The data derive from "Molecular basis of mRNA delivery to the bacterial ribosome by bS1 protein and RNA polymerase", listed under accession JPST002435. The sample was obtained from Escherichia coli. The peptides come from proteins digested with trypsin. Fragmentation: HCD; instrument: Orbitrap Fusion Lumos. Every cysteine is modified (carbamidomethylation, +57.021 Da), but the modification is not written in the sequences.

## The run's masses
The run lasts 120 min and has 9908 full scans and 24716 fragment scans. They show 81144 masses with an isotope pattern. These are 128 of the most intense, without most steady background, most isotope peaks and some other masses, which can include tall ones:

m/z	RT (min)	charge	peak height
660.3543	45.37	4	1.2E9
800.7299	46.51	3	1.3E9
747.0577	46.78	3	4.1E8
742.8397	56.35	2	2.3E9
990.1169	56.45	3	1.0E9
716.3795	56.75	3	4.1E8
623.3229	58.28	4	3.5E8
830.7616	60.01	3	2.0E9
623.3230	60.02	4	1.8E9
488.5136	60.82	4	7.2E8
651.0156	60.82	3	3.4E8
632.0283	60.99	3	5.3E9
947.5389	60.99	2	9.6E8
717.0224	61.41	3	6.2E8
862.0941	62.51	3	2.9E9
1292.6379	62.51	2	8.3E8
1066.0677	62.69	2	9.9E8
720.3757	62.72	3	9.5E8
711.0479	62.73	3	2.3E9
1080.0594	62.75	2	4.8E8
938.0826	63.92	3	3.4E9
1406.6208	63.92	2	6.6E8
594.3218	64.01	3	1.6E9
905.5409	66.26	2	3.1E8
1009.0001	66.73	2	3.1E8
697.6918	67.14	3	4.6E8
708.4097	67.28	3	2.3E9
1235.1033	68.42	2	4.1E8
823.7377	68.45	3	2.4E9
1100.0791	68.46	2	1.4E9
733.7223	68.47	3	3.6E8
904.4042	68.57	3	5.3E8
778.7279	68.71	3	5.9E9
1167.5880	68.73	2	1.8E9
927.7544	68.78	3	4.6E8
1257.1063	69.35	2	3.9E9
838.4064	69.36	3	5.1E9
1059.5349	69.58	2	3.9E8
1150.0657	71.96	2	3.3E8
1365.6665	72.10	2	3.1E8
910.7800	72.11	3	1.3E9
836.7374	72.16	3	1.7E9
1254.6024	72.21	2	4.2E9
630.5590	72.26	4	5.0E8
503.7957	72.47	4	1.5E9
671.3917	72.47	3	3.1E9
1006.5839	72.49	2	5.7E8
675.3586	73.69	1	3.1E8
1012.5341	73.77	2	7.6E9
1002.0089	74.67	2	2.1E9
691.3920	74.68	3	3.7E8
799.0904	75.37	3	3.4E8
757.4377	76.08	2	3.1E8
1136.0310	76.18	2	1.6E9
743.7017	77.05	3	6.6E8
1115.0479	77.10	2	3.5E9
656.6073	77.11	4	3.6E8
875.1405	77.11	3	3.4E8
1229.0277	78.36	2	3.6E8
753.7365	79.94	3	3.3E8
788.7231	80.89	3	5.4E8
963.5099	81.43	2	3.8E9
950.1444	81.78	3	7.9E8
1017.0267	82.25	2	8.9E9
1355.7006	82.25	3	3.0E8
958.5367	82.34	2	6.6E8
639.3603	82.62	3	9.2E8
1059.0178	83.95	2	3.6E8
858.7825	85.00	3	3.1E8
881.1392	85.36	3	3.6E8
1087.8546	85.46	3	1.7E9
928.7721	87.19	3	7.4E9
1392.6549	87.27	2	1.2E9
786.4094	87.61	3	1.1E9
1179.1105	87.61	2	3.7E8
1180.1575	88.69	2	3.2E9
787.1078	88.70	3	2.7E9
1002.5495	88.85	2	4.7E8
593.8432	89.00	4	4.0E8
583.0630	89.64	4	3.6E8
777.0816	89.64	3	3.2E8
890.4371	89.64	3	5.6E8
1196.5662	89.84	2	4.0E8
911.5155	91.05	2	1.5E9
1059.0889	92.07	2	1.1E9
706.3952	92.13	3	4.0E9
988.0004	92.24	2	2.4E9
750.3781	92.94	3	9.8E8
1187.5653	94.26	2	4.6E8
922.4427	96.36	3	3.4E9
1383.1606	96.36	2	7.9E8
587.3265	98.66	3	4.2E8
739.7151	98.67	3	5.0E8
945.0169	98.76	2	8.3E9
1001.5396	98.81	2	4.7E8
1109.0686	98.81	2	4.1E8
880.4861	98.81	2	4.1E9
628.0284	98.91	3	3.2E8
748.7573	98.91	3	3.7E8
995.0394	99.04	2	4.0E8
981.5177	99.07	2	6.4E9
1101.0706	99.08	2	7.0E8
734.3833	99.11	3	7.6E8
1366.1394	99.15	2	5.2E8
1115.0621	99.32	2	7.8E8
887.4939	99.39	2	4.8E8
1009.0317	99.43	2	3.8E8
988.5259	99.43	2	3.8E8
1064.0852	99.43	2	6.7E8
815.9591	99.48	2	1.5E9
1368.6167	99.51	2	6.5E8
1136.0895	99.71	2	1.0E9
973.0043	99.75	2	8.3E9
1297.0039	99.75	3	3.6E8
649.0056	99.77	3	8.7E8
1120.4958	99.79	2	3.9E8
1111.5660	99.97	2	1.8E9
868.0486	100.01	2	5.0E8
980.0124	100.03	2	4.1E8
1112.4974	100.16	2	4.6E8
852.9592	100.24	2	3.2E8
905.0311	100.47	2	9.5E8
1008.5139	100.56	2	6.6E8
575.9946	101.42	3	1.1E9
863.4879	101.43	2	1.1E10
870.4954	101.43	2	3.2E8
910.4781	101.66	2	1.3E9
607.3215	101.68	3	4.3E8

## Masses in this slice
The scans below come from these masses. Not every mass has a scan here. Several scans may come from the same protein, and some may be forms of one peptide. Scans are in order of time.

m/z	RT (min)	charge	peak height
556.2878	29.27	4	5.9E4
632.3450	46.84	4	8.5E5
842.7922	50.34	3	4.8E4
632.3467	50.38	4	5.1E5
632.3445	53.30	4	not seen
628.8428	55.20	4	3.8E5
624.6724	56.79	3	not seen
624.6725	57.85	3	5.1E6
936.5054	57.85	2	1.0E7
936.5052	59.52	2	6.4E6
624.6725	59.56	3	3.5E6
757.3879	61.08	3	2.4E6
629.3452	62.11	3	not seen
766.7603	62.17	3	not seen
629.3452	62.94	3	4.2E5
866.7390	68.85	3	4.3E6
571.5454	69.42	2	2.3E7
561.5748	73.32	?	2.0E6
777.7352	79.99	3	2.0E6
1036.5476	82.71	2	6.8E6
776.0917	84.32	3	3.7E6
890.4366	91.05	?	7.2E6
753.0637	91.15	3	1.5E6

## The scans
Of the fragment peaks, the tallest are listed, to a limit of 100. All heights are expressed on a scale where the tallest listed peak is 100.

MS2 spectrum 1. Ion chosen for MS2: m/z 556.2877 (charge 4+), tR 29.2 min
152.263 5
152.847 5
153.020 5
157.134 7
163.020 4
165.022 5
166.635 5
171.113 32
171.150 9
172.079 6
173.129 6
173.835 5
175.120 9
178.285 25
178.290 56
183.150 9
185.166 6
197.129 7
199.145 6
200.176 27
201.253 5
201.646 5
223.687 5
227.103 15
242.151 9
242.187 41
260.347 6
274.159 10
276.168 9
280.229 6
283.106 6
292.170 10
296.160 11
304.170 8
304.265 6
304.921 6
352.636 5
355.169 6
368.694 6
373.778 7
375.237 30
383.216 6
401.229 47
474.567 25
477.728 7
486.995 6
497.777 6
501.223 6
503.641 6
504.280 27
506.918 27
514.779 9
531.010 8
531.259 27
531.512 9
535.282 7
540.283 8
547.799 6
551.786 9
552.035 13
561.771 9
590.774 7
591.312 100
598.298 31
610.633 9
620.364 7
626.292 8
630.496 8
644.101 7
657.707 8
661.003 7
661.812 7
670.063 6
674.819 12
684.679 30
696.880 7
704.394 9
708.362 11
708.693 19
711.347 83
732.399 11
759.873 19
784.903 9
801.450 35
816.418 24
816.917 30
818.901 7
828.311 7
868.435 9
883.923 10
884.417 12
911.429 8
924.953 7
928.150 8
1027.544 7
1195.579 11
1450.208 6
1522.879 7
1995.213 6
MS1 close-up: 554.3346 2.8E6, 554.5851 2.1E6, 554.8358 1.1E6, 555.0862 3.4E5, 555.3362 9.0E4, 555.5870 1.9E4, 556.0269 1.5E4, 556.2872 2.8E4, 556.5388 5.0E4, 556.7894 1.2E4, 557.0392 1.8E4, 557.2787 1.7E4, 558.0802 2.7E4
Peptide candidates:
#1 VAAPDHPIHQEPEPLSEVTR (prob. 99%)
From: HTH-type transcriptional regulator YhaJ (yhaJ, P67661)
Peak identities: 171.113 b2 | 175.120 y1 | 227.103 EP internal | 242.151 b3 | 276.168 y2 | 296.160 y5(2+) | 375.237 y3 | 401.229 y7(2+) | 474.567 b13(3+) | 504.280 y4 | 506.918 b14(3+) | 551.786 prec-H2O(4+) | 552.035 prec-NH3(4+) | 591.312 y5 | 598.298 b11(2+) | 661.003 y17(3+) | 684.679 y18(3+) | 704.394 y6 | 708.362 y19(3+) | 708.693 y19(3+) M+1 | 711.347 b13(2+) | 759.873 b14(2+) | 801.450 y7 | 816.418 b15(2+) | 816.917 b15(2+) M+1 | 1027.544 y9

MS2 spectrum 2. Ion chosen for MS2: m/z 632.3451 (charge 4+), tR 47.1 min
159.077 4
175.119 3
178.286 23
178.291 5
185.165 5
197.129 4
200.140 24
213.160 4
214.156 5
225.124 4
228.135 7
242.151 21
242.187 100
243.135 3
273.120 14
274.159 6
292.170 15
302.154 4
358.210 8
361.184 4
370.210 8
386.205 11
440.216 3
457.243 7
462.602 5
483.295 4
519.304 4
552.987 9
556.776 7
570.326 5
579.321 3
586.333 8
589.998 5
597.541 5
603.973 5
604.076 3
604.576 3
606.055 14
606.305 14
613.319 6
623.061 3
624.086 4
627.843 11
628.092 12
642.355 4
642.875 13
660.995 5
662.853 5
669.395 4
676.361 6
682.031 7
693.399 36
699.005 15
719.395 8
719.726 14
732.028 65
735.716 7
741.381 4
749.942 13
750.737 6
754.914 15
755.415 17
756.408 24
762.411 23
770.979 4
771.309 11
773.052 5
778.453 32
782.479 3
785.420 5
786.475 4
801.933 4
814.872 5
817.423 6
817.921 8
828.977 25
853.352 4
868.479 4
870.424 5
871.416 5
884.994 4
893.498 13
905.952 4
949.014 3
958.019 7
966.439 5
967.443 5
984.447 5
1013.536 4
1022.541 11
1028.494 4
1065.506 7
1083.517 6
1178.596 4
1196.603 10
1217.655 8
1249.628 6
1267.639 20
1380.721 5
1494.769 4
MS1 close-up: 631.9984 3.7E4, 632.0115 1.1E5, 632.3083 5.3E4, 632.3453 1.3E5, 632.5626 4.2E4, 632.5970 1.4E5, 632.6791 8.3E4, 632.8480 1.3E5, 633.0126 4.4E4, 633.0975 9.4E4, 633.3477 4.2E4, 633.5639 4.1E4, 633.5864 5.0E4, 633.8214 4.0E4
Peptide candidates:
#1 LQQIEEETGLTIE[Methyl]QVKDINRR (prob. 40%)
#2 LQQIEEETGLTIEQVKDINR[Methyl]R (prob. 20%)
#3 LQQIEEETGLTIEQVKD[Methyl]INRR (prob. 20%)
#4 LQQIEEETGLTIEQVK[Methyl]DINRR (prob. 5%)
Positional isomers that this scan does not fully resolve.
From: RNA polymerase sigma factor RpoD (rpoD, P00579)
Peak identities (top candidate): 175.119 y1 | 214.156 a2 | 225.124 b2-NH3 | 242.151 b2 | 370.210 b3 | 462.602 y11(3+) | 483.295 b4 | 519.304 y13(3+) | 552.987 y14(3+) | 586.333 y9(2+) | 604.076 y20(4+) | 627.843 prec-H2O(4+) | 628.092 prec-NH3(4+) | 642.875 y10(2+) | 682.031 y17(3+) | 693.399 y11(2+) | 719.726 y18(3+) | 741.381 b6 | 749.942 y12(2+) | 762.411 y19(3+) | 778.453 y13(2+) | 828.977 y14(2+) | 870.424 b7 | 893.498 y15(2+) | 949.014 y16-H2O(2+) | 958.019 y16(2+) | 1013.536 y17-H2O(2+) | 1022.541 y17(2+) | 1028.494 b9

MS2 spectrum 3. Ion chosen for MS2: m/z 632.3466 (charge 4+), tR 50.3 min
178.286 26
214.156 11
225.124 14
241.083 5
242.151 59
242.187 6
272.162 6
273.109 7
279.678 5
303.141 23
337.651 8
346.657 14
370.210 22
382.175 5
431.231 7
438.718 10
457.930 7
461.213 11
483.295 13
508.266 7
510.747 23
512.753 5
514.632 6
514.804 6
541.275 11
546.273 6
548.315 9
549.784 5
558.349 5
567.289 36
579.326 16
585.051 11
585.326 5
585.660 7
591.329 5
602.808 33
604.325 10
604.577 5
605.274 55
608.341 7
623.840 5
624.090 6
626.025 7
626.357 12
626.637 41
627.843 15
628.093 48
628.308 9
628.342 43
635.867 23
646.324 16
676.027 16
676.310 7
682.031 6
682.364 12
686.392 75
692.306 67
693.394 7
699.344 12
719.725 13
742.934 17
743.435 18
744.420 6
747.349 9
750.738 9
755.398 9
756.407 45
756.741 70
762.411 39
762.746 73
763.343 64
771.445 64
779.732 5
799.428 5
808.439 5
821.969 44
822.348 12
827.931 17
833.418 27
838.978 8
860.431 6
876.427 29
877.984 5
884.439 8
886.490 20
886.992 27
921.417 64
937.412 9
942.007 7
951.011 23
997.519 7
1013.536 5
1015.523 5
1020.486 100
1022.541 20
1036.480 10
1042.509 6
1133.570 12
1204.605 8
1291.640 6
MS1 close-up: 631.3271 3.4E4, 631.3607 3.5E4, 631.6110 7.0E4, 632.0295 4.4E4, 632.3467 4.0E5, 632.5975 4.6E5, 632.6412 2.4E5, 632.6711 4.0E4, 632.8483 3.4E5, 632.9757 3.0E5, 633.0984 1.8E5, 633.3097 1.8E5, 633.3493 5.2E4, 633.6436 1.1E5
Peptide candidates:
#1 LQQIE[Methyl]EETGLTIEQVKDINRR (prob. 90%)
From: RNA polymerase sigma factor RpoD (rpoD, P00579)
Peak identities: 214.156 a2 | 225.124 b2-NH3 | 242.151 b2 | 272.162 TGL internal | 279.678 y4(2+) | 370.210 b3 | 457.930 y11(3+) | 483.295 b4 | 514.632 y13(3+) | 514.804 y8(2+) | 548.315 y14(3+) | 558.349 y4 | 579.326 y9(2+) | 591.329 y15(3+) | 608.341 b5-H2O | 626.357 b5 | 627.843 prec-H2O(4+) | 628.093 prec-NH3(4+) | 628.342 prec-NH3(4+) M+1 | 635.867 y10(2+) | 682.031 y17(3+) | 682.364 y17(3+) M+1 | 686.392 y11(2+) | 719.725 y18(3+) | 742.934 y12(2+) | 743.435 y12(2+) M+1 | 755.398 b6 | 762.411 y19(3+) | 762.746 y19(3+) M+1 | 771.445 y13(2+) | 821.969 y14(2+) | 877.984 y15-NH3(2+) | 884.439 b7 | 886.490 y15(2+) | 886.992 y15(2+) M+1 | 942.007 y16-H2O(2+) | 951.011 y16(2+) | 1013.536 y17-H2O(2+) | 1022.541 y17(2+) | 1042.509 b9

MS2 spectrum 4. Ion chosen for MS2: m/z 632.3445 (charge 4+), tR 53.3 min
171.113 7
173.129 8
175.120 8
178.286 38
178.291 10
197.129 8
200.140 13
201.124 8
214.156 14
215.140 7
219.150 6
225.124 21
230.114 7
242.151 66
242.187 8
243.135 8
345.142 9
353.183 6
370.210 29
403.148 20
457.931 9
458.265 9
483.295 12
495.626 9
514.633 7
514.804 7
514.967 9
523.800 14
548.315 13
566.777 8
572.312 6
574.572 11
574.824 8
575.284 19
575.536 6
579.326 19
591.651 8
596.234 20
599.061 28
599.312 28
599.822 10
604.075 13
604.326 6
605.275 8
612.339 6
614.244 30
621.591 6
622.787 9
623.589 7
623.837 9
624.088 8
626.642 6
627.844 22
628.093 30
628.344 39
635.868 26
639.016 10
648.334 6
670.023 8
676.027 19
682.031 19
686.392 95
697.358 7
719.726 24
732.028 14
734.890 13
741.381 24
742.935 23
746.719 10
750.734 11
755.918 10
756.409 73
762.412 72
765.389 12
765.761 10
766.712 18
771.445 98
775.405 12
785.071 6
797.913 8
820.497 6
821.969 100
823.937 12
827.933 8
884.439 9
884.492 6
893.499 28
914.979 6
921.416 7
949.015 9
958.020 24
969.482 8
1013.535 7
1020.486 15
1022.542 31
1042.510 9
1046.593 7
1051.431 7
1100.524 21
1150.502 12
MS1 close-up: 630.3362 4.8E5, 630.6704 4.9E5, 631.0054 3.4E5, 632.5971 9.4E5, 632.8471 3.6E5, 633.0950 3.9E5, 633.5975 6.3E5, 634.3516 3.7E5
Same precursor as scan 3, but 3 min later. A modification may sit on another residue here, which would move the fragments between the two sites. Shared peaks include scan 3's y13(2+), y13(3+), y14(2+), y14(3+), y17(2+), y17(3+), y18(3+) and y19(3+).
Peptide candidates:
#1 LQQIEEE[Methyl]TGLTIEQVKDINRR (prob. 90%)
From: RNA polymerase sigma factor RpoD (rpoD, P00579)
Peak identities: 171.113 GL internal | 175.120 y1 | 197.129 LT-H2O internal | 214.156 a2 | 215.140 LT internal | 225.124 b2-NH3 | 242.151 b2 | 243.135 IE internal | 353.183 b3-NH3 | 370.210 b3 | 457.931 y11(3+) | 458.265 y11(3+) M+1 | 483.295 b4 | 495.626 y12(3+) | 514.633 y13(3+) | 514.804 y8(2+) | 514.967 y13(3+) M+1 | 548.315 y14(3+) | 579.326 y9(2+) | 604.075 y20(4+) | 604.326 y20(4+) M+1 | 612.339 b5 | 627.844 prec-H2O(4+) | 628.093 prec-NH3(4+) | 628.344 prec-NH3(4+) M+1 | 635.868 y10(2+) | 639.016 y16(3+) | 682.031 y17(3+) | 686.392 y11(2+) | 719.726 y18(3+) | 741.381 b6 | 742.935 y12(2+) | 762.412 y19(3+) | 771.445 y13(2+) | 821.969 y14(2+) | 884.439 b7 | 884.492 y15-H2O(2+) | 893.499 y15(2+) | 949.015 y16-H2O(2+) | 958.020 y16(2+) | 1013.535 y17-H2O(2+) | 1022.542 y17(2+) | 1042.510 b9

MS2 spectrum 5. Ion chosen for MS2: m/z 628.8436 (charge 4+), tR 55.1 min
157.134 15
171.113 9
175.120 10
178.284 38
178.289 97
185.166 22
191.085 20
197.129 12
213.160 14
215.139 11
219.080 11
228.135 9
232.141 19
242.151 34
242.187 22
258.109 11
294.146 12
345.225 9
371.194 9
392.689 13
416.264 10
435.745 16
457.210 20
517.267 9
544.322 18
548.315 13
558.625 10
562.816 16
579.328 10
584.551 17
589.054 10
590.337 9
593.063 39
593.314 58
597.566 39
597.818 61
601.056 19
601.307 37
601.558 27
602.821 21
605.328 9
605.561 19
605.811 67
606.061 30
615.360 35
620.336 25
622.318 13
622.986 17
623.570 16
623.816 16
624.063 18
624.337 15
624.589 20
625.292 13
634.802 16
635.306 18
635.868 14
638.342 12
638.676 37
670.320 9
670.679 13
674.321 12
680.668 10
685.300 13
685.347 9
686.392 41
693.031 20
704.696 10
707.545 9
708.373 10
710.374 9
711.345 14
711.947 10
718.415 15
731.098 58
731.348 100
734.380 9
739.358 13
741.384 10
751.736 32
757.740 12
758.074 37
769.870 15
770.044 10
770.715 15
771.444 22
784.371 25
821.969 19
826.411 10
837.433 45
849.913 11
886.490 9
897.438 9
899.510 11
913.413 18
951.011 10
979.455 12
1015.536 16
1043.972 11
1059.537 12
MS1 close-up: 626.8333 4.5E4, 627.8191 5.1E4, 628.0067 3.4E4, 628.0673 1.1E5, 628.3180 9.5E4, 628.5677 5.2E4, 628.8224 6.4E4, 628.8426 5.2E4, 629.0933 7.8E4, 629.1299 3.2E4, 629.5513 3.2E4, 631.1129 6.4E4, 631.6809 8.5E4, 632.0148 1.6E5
Against scan 4, this peptide measures about 14.00 Da lighter. The peaks in common include that scan's b6, y1, y9(2+), y10(2+), y11(2+), y13(2+), y14(2+) and y14(3+). Moved by the same mass, divided by the ion's charge: scan 4's y15(2+) to 886.490, y16(2+) to 951.011, y17(2+) to 1015.536, y19(3+) to 757.740.
Peptide candidates:
#1 LQQIEEETGLTIEQVKDINRR (prob. 90%)
From: RNA polymerase sigma factor RpoD (rpoD, P00579)
Peak identities: 175.120 y1 | 242.151 b2 | 548.315 y14(3+) | 579.328 y9(2+) | 624.337 prec-H2O(4+) | 624.589 prec-NH3(4+) | 635.868 y10(2+) | 686.392 y11(2+) | 741.384 b6 | 757.740 y19(3+) | 771.444 y13(2+) | 821.969 y14(2+) | 886.490 y15(2+) | 951.011 y16(2+) | 1015.536 y17(2+)

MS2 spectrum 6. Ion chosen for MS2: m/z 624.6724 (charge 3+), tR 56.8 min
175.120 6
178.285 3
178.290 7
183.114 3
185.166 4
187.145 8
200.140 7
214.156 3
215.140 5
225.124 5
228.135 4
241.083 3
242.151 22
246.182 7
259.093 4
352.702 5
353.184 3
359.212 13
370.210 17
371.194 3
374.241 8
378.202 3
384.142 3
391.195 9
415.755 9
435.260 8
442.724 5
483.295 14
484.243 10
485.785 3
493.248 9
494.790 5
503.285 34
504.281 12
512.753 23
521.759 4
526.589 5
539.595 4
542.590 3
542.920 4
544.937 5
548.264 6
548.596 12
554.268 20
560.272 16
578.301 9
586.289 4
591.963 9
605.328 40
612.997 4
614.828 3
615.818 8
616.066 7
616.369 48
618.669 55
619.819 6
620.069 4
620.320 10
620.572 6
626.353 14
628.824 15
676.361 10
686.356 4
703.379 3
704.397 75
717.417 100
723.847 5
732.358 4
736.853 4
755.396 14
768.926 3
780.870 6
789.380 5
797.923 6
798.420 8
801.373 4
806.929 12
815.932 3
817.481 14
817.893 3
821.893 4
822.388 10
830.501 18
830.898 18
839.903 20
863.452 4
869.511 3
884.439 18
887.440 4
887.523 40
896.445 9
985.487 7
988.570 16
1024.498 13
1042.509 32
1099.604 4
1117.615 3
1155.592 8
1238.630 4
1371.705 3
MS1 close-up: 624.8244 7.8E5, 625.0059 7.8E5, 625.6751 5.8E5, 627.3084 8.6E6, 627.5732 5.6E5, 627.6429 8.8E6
Relative to scan 4, the neutral mass is about 654.35 Da lighter. Recurring here: scan 4's b2, b3, b4, b7 and b9. Moved by the same mass, divided by the ion's charge: scan 4's y11(2+) to 359.212 (y6(2+) here), y12(2+) to 415.755 (y7(2+) here), y14(2+) to 494.790 (y9(2+) here).
Peptide candidates:
#1 LQQIE[Methyl]EETGLTIEQVK (prob. 85%)
From: RNA polymerase sigma factor RpoD (rpoD, P00579)
Peak identities: 187.145 LT-CO internal | 200.140 QV-CO internal | 214.156 a2 | 215.140 LT internal | 225.124 b2-NH3 | 228.135 QV internal | 241.083 EE-H2O internal | 242.151 b2 | 246.182 y2 | 259.093 EE internal | 353.184 b3-NH3 | 359.212 y6(2+) | 370.210 b3 | 371.194 IEQ internal | 374.241 y3 | 415.755 y7(2+) | 435.260 y8-H2O(2+) | 483.295 b4 | 485.785 y9-H2O(2+) | 494.790 y9(2+) | 503.285 y4 | 614.828 y11-H2O(2+) | 616.369 y5 | 618.669 prec-H2O(3+) | 626.353 b5 | 686.356 y12-H2O(2+) | 717.417 y6 | 755.396 b6 | 806.929 y14-H2O(2+) | 815.932 y14(2+) | 830.501 y7 | 869.511 y8-H2O | 884.439 b7 | 887.523 y8 | 985.487 b8 | 988.570 y9 | 1024.498 b9-H2O | 1042.509 b9 | 1099.604 y10-H2O | 1117.615 y10 | 1155.592 b10 | 1238.630 b11-H2O | 1371.705 y12-H2O

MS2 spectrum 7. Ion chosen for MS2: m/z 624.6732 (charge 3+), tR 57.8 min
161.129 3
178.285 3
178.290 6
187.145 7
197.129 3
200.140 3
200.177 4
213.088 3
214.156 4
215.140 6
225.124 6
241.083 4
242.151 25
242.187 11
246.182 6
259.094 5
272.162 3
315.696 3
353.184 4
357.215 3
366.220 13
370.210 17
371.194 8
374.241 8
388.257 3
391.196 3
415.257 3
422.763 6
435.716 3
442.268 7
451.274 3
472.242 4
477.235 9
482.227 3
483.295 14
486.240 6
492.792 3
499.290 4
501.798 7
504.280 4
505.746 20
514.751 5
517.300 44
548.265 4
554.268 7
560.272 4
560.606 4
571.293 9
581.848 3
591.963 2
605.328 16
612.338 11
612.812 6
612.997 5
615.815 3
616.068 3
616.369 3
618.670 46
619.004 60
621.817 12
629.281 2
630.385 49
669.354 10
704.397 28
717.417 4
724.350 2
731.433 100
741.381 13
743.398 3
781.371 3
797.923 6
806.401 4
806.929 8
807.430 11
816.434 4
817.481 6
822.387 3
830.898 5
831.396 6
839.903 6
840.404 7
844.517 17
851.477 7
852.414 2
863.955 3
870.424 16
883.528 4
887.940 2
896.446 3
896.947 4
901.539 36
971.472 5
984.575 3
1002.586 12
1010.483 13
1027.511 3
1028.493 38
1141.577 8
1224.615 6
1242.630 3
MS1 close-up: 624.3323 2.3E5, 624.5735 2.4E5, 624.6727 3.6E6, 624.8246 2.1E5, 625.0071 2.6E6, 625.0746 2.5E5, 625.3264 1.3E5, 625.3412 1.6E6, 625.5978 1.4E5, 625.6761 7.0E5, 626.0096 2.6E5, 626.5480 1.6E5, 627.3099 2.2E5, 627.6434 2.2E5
Same precursor as scan 6. A modification may sit on another residue here, which would move the fragments between the two sites. Recurring here: that scan's b2, b3, b4, y2 and y3.
Peptide candidates:
#1 LQQIEEETGLTIE[Methyl]QVK (prob. 90%)
From: RNA polymerase sigma factor RpoD (rpoD, P00579)
Peak identities: 187.145 LT-CO internal | 197.129 LT-H2O internal | 214.156 a2 | 215.140 LT internal | 225.124 b2-NH3 | 241.083 EE-H2O internal | 242.151 b2 | 246.182 y2 | 259.094 EE internal | 272.162 TGL internal | 315.696 y5(2+) | 353.184 b3-NH3 | 357.215 y3-NH3 | 366.220 y6(2+) | 370.210 b3 | 371.194 QIE internal | 374.241 y3 | 422.763 y7(2+) | 442.268 y8-H2O(2+) | 451.274 y8(2+) | 483.295 b4 | 492.792 y9-H2O(2+) | 499.290 y4-H2O | 501.798 y9(2+) | 517.300 y4 | 612.338 b5 | 618.670 prec-H2O(3+) | 619.004 prec-NH3(3+) | 630.385 y5 | 724.350 b6-NH3 | 731.433 y6 | 741.381 b6 | 743.398 y13-NH3(2+) | 806.929 y14-H2O(2+) | 807.430 y14-H2O(2+) M+1 | 844.517 y7 | 852.414 b7-H2O | 870.424 b7 | 883.528 y8-H2O | 901.539 y8 | 971.472 b8 | 984.575 y9-H2O | 1002.586 y9 | 1010.483 b9-H2O | 1028.493 b9 | 1141.577 b10 | 1224.615 b11-H2O | 1242.630 b11

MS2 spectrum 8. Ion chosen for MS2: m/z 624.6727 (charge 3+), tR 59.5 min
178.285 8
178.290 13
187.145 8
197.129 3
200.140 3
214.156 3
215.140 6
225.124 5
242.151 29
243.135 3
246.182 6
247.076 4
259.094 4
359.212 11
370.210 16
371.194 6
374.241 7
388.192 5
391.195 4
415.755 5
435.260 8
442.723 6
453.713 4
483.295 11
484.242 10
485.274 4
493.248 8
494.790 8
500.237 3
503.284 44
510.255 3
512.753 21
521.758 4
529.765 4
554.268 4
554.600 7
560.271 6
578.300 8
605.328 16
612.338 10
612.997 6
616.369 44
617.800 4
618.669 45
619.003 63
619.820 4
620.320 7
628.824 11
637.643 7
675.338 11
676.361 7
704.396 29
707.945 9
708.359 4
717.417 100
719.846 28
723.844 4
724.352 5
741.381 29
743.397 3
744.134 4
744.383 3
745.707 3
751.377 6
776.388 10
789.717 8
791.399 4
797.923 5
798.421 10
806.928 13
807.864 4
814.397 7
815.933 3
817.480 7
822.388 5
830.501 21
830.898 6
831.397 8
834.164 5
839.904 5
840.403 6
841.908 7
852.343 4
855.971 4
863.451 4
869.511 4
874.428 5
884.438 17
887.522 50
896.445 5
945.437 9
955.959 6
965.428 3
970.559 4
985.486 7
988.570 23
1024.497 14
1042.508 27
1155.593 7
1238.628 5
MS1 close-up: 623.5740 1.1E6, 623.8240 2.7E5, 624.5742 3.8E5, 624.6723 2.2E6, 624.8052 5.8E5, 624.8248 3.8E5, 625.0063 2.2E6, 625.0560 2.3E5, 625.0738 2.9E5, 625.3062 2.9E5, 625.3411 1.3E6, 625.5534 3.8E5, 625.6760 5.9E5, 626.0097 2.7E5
Same precursor as scan 6, but 3 min later. A modification may sit on another residue here, which would move the fragments between the two sites. Shared peaks include scan 6's y6, y6(2+), y7, y7(2+), y8, y9, y9(2+) and y14(2+).
Peptide candidates:
#1 LQQIEEE[Methyl]TGLTIEQVK (prob. 90%)
From: RNA polymerase sigma factor RpoD (rpoD, P00579)
Peak identities: 187.145 LT-CO internal | 197.129 LT-H2O internal | 214.156 a2 | 215.140 LT internal | 225.124 b2-NH3 | 242.151 b2 | 243.135 IE internal | 246.182 y2 | 259.094 EE internal | 359.212 y6(2+) | 370.210 b3 | 371.194 QIE internal | 374.241 y3 | 415.755 y7(2+) | 435.260 y8-H2O(2+) | 483.295 b4 | 485.274 y4-H2O | 494.790 y9(2+) | 500.237 QIEE internal | 503.284 y4 | 612.338 b5 | 616.369 y5 | 618.669 prec-H2O(3+) | 619.003 prec-NH3(3+) | 717.417 y6 | 724.352 b6-NH3 | 741.381 b6 | 743.397 y13-NH3(2+) | 806.928 y14-H2O(2+) | 815.933 y14(2+) | 830.501 y7 | 869.511 y8-H2O | 884.438 b7 | 887.522 y8 | 970.559 y9-H2O | 985.486 b8 | 988.570 y9 | 1024.497 b9-H2O | 1042.508 b9 | 1155.593 b10 | 1238.628 b11-H2O

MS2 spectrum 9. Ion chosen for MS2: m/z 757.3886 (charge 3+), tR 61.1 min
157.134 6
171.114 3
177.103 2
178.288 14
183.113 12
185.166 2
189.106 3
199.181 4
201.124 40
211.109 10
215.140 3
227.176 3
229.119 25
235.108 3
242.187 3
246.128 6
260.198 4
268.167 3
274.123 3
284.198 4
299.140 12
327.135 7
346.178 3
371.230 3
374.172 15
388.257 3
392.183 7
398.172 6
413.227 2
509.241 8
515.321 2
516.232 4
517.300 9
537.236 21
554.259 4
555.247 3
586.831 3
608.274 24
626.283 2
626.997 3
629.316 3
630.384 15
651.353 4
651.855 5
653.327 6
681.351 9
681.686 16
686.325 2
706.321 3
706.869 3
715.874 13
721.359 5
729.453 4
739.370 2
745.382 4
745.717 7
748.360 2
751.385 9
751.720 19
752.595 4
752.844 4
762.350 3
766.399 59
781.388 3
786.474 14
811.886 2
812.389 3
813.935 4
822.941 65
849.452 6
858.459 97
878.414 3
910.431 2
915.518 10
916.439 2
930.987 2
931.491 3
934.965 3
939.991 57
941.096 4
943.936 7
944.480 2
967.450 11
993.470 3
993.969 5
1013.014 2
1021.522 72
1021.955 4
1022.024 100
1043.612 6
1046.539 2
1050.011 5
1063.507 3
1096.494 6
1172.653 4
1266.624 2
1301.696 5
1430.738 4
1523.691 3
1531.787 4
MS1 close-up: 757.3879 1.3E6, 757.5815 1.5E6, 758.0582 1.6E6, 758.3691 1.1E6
Peptide candidates:
#1 EVYYALTEEEKEGVLEQLK (prob. 99%)
From: DNA topoisomerase 4 subunit B (parE, P20083)
Peak identities: 201.124 a2 | 211.109 b2-H2O | 215.140 LT internal | 229.119 b2 | 235.108 YA internal | 242.187 y2-H2O | 260.198 y2 | 299.140 YY-CO internal | 327.135 YY internal | 371.230 y3-NH3 | 374.172 b3-H2O | 388.257 y3 | 392.183 b3 | 398.172 YYA internal | 516.232 EEEK internal | 517.300 y4 | 537.236 b4-H2O | 555.247 b4 | 586.831 y10(2+) | 608.274 b5-H2O | 626.283 b5 | 626.997 y16(3+) | 630.384 y5 | 651.353 y11(2+) | 651.855 y11(2+) M+1 | 681.351 y17(3+) | 681.686 y17(3+) M+1 | 706.869 y12-H2O(2+) | 715.874 y12(2+) | 721.359 b6-H2O | 729.453 y6 | 739.370 b6 | 751.385 prec-H2O(3+) | 751.720 prec-NH3(3+) | 762.350 b13-H2O(2+) | 766.399 y13(2+) | 786.474 y7 | 811.886 b14-H2O(2+) | 812.389 b14-H2O(2+) M+1 | 813.935 y14-H2O(2+) | 822.941 y14(2+) | 849.452 y15-H2O(2+) | 858.459 y15(2+) | 915.518 y8 | 930.987 y16-H2O(2+) | 931.491 y16-H2O(2+) M+1 | 939.991 y16(2+) | 1013.014 y17-NH3(2+) | 1021.522 y17(2+) | 1022.024 y17(2+) M+1 | 1043.612 y9 | 1172.653 y10 | 1301.696 y11 | 1430.738 y12 | 1523.691 b13-H2O | 1531.787 y13
Probable second peptide in the scan: ATIVNAGSSDFLEGEQVEYSR/3 at m/z 758.03, with 554.259 y4 | 653.327 y5 | 781.388 y6 | 910.431 y7 | 916.439 b10 | 967.450 y8 | 1063.507 b11 | 1096.494 y9

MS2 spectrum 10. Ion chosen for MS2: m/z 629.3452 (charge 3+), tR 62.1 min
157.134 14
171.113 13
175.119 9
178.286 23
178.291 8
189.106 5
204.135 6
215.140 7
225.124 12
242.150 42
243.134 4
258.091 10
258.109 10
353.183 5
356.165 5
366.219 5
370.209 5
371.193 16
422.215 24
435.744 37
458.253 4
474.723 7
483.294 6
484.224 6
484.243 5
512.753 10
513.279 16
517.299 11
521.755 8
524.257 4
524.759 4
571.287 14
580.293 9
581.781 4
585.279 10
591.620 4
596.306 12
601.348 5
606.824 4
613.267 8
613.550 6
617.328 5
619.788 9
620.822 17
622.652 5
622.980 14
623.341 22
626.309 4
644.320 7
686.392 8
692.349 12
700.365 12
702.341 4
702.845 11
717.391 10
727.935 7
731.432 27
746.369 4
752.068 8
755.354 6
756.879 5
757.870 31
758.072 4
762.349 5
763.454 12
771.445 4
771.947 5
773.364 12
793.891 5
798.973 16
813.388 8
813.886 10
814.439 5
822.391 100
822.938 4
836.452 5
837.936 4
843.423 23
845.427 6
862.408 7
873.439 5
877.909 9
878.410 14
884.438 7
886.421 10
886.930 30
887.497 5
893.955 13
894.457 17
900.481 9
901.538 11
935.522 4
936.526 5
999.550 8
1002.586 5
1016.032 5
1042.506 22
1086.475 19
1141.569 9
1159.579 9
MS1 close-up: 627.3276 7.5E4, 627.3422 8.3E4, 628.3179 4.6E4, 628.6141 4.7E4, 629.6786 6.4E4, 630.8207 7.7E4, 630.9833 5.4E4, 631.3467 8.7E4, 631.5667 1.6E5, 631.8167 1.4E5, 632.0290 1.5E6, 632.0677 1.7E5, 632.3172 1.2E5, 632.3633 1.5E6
Peptide candidates:
#1 LQQIEEE[Methyl]TGLTIE[Methyl]QVK (prob. 35%)
#2 LQQIE[Methyl]EETGLTIE[Methyl]QVK (prob. 25%)
#3 LQQIEE[Methyl]ETGLTIE[Methyl]QVK (prob. 25%)
Positional isomers that this scan does not fully resolve.
From: RNA polymerase sigma factor RpoD (rpoD, P00579)
Peak identities (top candidate): 225.124 b2-NH3 | 242.150 b2 | 353.183 b3-NH3 | 366.219 y6(2+) | 370.209 b3 | 483.294 b4 | 517.299 y4 | 623.341 prec-H2O(3+) | 731.432 y6 | 822.938 y14(2+) | 884.438 b7 | 901.538 y8 | 1002.586 y9 | 1042.506 b9

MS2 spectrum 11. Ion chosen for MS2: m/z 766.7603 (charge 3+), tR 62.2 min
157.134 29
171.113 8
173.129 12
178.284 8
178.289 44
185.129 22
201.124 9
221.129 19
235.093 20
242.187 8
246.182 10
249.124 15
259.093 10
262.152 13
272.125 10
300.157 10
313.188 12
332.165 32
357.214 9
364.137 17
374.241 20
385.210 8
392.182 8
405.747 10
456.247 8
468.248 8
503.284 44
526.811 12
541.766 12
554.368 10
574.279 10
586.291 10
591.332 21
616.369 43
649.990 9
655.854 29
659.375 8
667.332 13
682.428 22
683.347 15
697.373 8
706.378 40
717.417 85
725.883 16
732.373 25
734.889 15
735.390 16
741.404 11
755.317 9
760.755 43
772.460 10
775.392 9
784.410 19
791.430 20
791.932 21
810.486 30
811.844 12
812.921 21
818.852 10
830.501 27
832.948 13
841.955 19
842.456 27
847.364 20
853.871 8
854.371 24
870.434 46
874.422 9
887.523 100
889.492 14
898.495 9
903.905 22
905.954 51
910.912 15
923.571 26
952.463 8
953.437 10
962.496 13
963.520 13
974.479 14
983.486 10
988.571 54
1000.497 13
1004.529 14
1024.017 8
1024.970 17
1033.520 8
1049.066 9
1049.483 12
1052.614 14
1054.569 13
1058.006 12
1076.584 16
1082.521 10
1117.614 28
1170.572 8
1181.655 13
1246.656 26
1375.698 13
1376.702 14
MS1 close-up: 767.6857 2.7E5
Compared with scan 8, this peptide measures about 426.26 Da heavier. The peaks in common include scan 8's y2, y3, y4, y5, y6, y7, y8 and y9.
Peptide candidates:
#1 ALQKLQQIEEETGLTIEQVK (prob. 99%)
From: RNA polymerase sigma factor RpoD (rpoD, P00579)
Peak identities: 157.134 a2 | 171.113 GL internal | 185.129 b2 | 242.187 KL internal | 246.182 y2 | 259.093 EE internal | 313.188 b3 | 357.214 y3-NH3 | 374.241 y3 | 405.747 b7(2+) | 503.284 y4 | 526.811 b9(2+) | 554.368 b5 | 591.332 b10(2+) | 616.369 y5 | 655.854 b11(2+) | 682.428 b6 | 697.373 b12-H2O(2+) | 706.378 b12(2+) | 717.417 y6 | 725.883 b13-H2O(2+) | 734.889 b13(2+) | 735.390 b13(2+) M+1 | 760.755 prec-H2O(3+) | 791.430 b14(2+) | 791.932 b14(2+) M+1 | 810.486 b7 | 830.501 y7 | 832.948 b15-H2O(2+) | 841.955 b15(2+) | 842.456 b15(2+) M+1 | 887.523 y8 | 889.492 b16-H2O(2+) | 898.495 b16(2+) | 923.571 b8 | 988.571 y9 | 1049.066 y18-NH3(2+) | 1052.614 b9 | 1076.584 b19(2+) | 1117.614 y10 | 1181.655 b10 | 1246.656 y11 | 1375.698 y12 | 1376.702 y12 M+1

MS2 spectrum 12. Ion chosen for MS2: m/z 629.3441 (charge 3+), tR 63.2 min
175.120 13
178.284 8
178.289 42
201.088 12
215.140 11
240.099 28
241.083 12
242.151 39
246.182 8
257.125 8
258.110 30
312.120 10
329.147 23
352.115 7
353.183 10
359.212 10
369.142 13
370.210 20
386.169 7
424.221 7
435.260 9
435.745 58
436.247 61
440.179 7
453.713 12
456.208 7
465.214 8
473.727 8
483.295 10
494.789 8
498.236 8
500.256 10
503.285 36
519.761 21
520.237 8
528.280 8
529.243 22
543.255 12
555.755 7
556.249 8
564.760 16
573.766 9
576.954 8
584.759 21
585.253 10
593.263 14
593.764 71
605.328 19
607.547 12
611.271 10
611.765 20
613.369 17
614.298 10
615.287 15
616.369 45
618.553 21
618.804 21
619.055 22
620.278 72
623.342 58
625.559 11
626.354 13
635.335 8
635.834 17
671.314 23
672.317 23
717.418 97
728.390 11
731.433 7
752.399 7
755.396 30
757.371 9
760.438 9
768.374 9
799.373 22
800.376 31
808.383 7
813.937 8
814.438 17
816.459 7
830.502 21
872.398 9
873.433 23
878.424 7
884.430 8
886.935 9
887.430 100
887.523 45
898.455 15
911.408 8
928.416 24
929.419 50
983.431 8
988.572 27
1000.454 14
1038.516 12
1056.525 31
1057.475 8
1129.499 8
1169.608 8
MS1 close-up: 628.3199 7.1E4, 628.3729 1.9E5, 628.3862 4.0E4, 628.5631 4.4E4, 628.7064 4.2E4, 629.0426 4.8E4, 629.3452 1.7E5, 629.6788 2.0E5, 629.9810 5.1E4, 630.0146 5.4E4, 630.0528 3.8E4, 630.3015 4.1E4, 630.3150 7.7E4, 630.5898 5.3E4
Against scan 7, this peptide measures about 14.01 Da heavier. Shared peaks include scan 7's b2, b3, b4 and y2. Shifted by that mass: scan 7's b5 to 626.354, b6 to 755.396.
Peptide candidates:
#1 LQQIE[Methyl]EE[Methyl]TGLTIEQVK (prob. 80%)
#2 LQQIE[Methyl]E[Methyl]ETGLTIEQVK (prob. 5%)
Positional isomers that this scan does not fully resolve.
From: RNA polymerase sigma factor RpoD (rpoD, P00579)
Peak identities (top candidate): 242.151 b2 | 246.182 y2 | 353.183 b3-NH3 | 359.212 y6(2+) | 370.210 b3 | 435.260 y8-H2O(2+) | 483.295 b4 | 494.789 y9(2+) | 503.285 y4 | 616.369 y5 | 623.342 prec-H2O(3+) | 626.354 b5 | 717.418 y6 | 755.396 b6 | 813.937 y14-H2O(2+) | 830.502 y7 | 887.523 y8 | 898.455 b7 | 988.572 y9 | 1038.516 b9-H2O | 1056.525 b9 | 1169.608 b10

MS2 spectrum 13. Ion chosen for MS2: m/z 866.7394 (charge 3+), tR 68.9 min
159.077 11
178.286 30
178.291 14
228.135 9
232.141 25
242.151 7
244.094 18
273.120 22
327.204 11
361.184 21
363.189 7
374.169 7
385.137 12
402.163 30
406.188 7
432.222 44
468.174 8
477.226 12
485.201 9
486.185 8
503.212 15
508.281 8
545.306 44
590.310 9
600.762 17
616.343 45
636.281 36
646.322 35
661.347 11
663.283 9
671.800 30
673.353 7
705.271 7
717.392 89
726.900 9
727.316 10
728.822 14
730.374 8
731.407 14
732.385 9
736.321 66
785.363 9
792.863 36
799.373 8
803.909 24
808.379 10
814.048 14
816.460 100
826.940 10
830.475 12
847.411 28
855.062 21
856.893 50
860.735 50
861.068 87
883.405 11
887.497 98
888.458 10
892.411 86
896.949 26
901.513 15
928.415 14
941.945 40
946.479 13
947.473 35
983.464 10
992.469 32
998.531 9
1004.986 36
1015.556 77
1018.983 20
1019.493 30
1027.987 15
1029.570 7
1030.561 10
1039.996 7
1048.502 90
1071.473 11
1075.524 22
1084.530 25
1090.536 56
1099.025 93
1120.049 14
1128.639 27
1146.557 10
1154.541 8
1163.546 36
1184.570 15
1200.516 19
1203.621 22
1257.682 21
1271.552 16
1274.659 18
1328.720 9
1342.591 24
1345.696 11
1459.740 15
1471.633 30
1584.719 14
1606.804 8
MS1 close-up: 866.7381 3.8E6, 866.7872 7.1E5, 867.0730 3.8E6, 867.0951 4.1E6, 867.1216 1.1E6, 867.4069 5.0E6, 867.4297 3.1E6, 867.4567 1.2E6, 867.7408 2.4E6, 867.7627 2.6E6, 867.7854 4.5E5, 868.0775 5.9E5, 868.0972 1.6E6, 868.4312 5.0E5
Peptide candidates:
#1 TGNETSDTWFNAAIAMNKPWSEK (prob. 99%)
From: RNA polymerase sigma factor RpoD (rpoD, P00579)
Peak identities: 159.077 b2 | 273.120 b3 | 327.204 AAIA internal | 363.189 y3 | 374.169 a4 | 385.137 b4-NH3 | 402.163 b4 | 485.201 b5-H2O | 486.185 b5-NH3 | 503.212 b5 | 646.322 y5 | 673.353 y12(2+) | 705.271 b7 | 730.374 y13(2+) | 803.909 y14(2+) | 814.048 y21(3+) | 860.735 prec-H2O(3+) | 861.068 prec-NH3(3+) | 888.458 y7 | 896.949 y15(2+) | 947.473 y16(2+) | 1004.986 y17(2+) | 1019.493 y8 | 1039.996 y18-NH3(2+) | 1048.502 y18(2+) | 1090.536 y9 | 1099.025 y19(2+) | 1154.541 y20-H2O(2+) | 1163.546 y20(2+) | 1203.621 y10 | 1274.659 y11 | 1345.696 y12 | 1459.740 y13 | 1606.804 y14

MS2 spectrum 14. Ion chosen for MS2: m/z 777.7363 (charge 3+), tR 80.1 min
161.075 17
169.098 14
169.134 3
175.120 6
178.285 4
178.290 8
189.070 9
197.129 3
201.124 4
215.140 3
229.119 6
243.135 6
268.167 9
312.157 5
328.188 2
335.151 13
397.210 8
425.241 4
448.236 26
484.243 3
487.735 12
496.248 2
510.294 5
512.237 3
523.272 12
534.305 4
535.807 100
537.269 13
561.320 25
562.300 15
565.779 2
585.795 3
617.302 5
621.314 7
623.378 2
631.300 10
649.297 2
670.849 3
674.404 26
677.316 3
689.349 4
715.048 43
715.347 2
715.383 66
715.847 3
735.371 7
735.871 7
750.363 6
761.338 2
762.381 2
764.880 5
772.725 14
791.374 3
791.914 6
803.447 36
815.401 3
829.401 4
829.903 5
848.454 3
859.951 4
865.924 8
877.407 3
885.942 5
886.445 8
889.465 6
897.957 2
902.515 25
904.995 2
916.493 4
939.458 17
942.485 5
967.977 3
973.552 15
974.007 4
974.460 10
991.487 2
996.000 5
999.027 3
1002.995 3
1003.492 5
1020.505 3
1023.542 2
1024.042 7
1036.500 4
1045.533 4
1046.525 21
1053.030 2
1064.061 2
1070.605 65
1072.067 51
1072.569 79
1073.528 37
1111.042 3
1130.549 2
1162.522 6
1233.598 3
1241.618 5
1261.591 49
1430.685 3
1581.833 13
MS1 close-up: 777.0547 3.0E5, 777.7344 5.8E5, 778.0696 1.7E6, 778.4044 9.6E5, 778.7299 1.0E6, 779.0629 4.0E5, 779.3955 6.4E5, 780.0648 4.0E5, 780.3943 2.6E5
Peptide candidates:
#1 GMPVDIHPEEGVPAVELILCR (prob. 99%)
From: DNA topoisomerase 4 subunit B (parE, P20083)
Peak identities: 161.075 a2 | 169.098 PA internal | 169.134 PV-CO internal | 175.120 y1 | 189.070 b2 | 197.129 PV internal | 201.124 DI-CO internal | 215.140 EL-CO internal | 229.119 DI internal | 243.135 EL internal | 268.167 VPA internal | 312.157 PVD internal | 328.188 VDI internal | 335.151 y2 | 397.210 PAVE internal | 425.241 PVDI internal | 448.236 y3 | 510.294 PAVEL internal | 512.237 PEEGV internal | 535.807 y9(2+) | 561.320 y4 | 562.300 PVDIH internal | 623.378 PAVELI internal | 631.300 b12(2+) | 674.404 y5 | 715.048 y19(3+) | 715.347 b14(2+) | 715.383 y19(3+) M+1 | 715.847 b14(2+) M+1 | 750.363 b7 | 764.880 b15(2+) | 803.447 y6 | 829.401 b16(2+) | 829.903 b16(2+) M+1 | 859.951 y15(2+) | 885.942 b17(2+) | 886.445 b17(2+) M+1 | 902.515 y7 | 916.493 y16(2+) | 942.485 b18(2+) | 973.552 y8 | 974.007 y17(2+) | 999.027 b19(2+) | 1023.542 y18(2+) | 1070.605 y9 | 1072.067 y19(2+) | 1072.569 y19(2+) M+1 | 1162.522 b11 | 1233.598 a12 | 1261.591 b12 | 1581.833 y14

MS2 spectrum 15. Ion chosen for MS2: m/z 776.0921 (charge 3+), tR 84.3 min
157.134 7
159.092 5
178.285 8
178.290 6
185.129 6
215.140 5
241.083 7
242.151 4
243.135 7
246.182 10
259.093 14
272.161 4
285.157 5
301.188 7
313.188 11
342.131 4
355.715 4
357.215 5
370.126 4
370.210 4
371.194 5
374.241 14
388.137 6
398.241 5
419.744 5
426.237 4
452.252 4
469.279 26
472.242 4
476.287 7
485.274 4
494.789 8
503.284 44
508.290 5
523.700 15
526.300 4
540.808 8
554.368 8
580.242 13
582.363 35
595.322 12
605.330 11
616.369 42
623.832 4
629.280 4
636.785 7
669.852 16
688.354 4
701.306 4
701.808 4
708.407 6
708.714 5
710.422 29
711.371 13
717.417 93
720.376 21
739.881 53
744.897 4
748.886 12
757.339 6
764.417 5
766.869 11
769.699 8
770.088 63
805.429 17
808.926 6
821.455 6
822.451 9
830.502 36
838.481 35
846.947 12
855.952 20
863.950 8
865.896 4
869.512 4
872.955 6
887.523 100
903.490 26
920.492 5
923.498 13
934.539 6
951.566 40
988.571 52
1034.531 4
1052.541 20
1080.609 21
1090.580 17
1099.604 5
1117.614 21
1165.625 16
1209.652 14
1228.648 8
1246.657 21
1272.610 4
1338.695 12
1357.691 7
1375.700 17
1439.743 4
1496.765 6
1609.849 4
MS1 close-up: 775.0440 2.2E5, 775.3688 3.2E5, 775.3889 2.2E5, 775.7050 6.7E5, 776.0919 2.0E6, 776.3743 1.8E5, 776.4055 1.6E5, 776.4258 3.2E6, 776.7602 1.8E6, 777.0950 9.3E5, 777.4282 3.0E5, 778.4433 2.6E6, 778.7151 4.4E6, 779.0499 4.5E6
Peptide candidates:
#1 ALQK[Formyl]LQQIEEETGLTIEQVK (prob. 25%)
From: RNA polymerase sigma factor RpoD (rpoD, P00579), if the peptide is right
Peak identities: 157.134 a2 | 185.129 b2 | 215.140 LT internal | 241.083 EE-H2O internal | 242.151 LQ internal | 243.135 IE internal | 246.182 y2 | 259.093 EE internal | 272.161 TGL internal | 285.157 QK[Formyl] internal | 313.188 b3 | 355.715 b6(2+) | 357.215 y3-NH3 | 370.126 EEE-H2O internal | 370.210 LQQ internal | 371.194 QIE internal | 374.241 y3 | 388.137 EEE internal | 398.241 LQK[Formyl] internal | 419.744 b7(2+) | 452.252 b4-NH3 | 469.279 b4 | 472.242 TIEQ internal | 476.287 b8(2+) | 485.274 y4-H2O | 494.789 y9(2+) | 503.284 y4 | 526.300 QK[Formyl]LQ internal | 540.808 b9(2+) | 554.368 a5 | 582.363 b5 | 605.330 b10(2+) | 616.369 y5 | 623.832 y11(2+) | 669.852 b11(2+) | 688.354 y12(2+) | 710.422 b6 | 711.371 b12-H2O(2+) | 717.417 y6 | 720.376 b12(2+) | 739.881 b13-H2O(2+) | 744.897 y13(2+) | 748.886 b13(2+) | 770.088 prec-H2O(3+) | 805.429 b14(2+) | 808.926 y14(2+) | 821.455 b7-NH3 | 830.502 y7 | 838.481 b7 | 846.947 b15-H2O(2+) | 855.952 b15(2+) | 863.950 y15-H2O(2+) | 869.512 y8-H2O | 872.955 y15(2+) | 887.523 y8 | 903.490 b16-H2O(2+) | 920.492 y16-H2O(2+) | 934.539 b8-NH3 | 951.566 b8 | 988.571 y9 | 1080.609 b9 | 1090.580 b19(2+) | 1099.604 y10-H2O | 1117.614 y10 | 1209.652 b10 | 1228.648 y11-H2O | 1246.657 y11 | 1338.695 b11 | 1357.691 y12-H2O | 1375.700 y12 | 1439.743 b12 | 1496.765 b13 | 1609.849 b14

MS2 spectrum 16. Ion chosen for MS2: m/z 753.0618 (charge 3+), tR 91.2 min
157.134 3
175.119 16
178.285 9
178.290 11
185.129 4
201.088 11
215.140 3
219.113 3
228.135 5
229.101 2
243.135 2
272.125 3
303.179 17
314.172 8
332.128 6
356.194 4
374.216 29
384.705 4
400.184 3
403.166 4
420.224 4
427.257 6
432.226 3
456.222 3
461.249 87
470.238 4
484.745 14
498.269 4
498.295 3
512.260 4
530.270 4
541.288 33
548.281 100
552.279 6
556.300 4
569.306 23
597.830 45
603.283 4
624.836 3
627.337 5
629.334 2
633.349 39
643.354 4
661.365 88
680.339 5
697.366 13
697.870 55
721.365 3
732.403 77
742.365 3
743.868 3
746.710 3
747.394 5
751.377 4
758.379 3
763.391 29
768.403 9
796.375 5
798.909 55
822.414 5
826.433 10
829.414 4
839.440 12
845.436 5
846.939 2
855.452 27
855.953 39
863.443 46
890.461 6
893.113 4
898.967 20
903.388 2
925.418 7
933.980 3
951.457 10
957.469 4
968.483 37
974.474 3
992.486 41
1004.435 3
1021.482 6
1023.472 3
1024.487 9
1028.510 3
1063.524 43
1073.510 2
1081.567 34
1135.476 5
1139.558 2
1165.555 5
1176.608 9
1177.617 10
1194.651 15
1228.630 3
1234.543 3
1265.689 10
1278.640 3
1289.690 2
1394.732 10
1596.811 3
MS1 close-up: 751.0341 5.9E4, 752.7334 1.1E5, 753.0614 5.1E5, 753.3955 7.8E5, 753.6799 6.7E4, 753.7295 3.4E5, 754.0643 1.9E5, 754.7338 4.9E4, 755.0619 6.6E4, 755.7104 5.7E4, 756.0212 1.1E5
Peptide candidates:
#1 LNQNVQAAELLAEMAISSAQR (prob. 99%)
From: DNA topoisomerase 4 subunit B (parE, P20083)
Peak identities: 157.134 LA-CO internal | 175.119 y1 | 185.129 LA internal | 201.088 AE internal | 215.140 EL-CO internal | 228.135 b2 | 243.135 EL internal | 272.125 AAE internal | 303.179 y2 | 314.172 AEL internal | 332.128 AEM internal | 356.194 b3 | 374.216 y3 | 400.184 QAAE internal | 403.166 AEMA internal | 427.257 AELL internal | 432.226 y8(2+) | 456.222 NQNV internal | 461.249 y4 | 470.238 b4 | 530.270 y5-H2O | 548.281 y5 | 552.279 b5-NH3 | 569.306 b5 | 643.354 y6-H2O | 661.365 y6 | 680.339 b6-NH3 | 697.366 b6 | 732.403 y7 | 751.377 b7-NH3 | 768.403 b7 | 822.414 b8-NH3 | 839.440 b8 | 845.436 y8-H2O | 863.443 y8 | 951.457 b9-NH3 | 968.483 b9 | 974.474 y9-H2O | 992.486 y9 | 1063.524 y10 | 1081.567 b10 | 1176.608 y11 | 1177.617 b11-NH3 | 1194.651 b11 | 1265.689 b12 | 1289.690 y12 | 1394.732 b13 | 1596.811 b15

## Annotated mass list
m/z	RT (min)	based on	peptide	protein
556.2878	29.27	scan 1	VAAPDHPIHQEPEPLSEVTR	yhaJ
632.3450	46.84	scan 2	LQQIEEETGLTIE[Methyl]QVKDINRR (site uncertain)	rpoD
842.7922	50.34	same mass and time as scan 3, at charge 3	LQQIE[Methyl]EETGLTIEQVKDINRR	rpoD
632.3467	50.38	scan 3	LQQIE[Methyl]EETGLTIEQVKDINRR	rpoD
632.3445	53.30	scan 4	LQQIEEE[Methyl]TGLTIEQVKDINRR	rpoD
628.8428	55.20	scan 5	LQQIEEETGLTIEQVKDINRR	rpoD
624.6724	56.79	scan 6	LQQIE[Methyl]EETGLTIEQVK	rpoD
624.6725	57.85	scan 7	LQQIEEETGLTIE[Methyl]QVK	rpoD
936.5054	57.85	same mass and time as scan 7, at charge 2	LQQIEEETGLTIE[Methyl]QVK	rpoD
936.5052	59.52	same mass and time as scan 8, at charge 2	LQQIEEE[Methyl]TGLTIEQVK	rpoD
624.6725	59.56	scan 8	LQQIEEE[Methyl]TGLTIEQVK	rpoD
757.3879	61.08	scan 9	EVYYALTEEEKEGVLEQLK	parE
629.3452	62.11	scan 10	LQQIEEE[Methyl]TGLTIE[Methyl]QVK (site uncertain)	rpoD
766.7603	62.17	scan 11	ALQKLQQIEEETGLTIEQVK	rpoD
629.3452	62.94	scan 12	LQQIE[Methyl]EE[Methyl]TGLTIEQVK (site uncertain)	rpoD
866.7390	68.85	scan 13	TGNETSDTWFNAAIAMNKPWSEK	rpoD
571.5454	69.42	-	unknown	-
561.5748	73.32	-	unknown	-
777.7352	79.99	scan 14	GMPVDIHPEEGVPAVELILCR	parE
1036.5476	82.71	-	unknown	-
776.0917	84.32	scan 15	ALQK[Formyl]LQQIEEETGLTIEQVK (only a guess)	rpoD, if the peptide is right
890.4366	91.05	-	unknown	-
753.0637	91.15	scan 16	LNQNVQAAELLAEMAISSAQR	parE

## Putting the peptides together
- Scans 2, 3, 4, 5, 6, 7, 8, 10, 11, 12 and 13: 4 peptides of RNA polymerase sigma factor RpoD (rpoD, P00579). These scans cover residues 307-329 and 340-364 of its 613 residues. Scan 15 may belong here too.
- Scans 9, 14 and 16: 3 peptides of DNA topoisomerase 4 subunit B (parE, P20083). These scans cover residues 73-93, 358-378 and 534-552 of its 630 residues.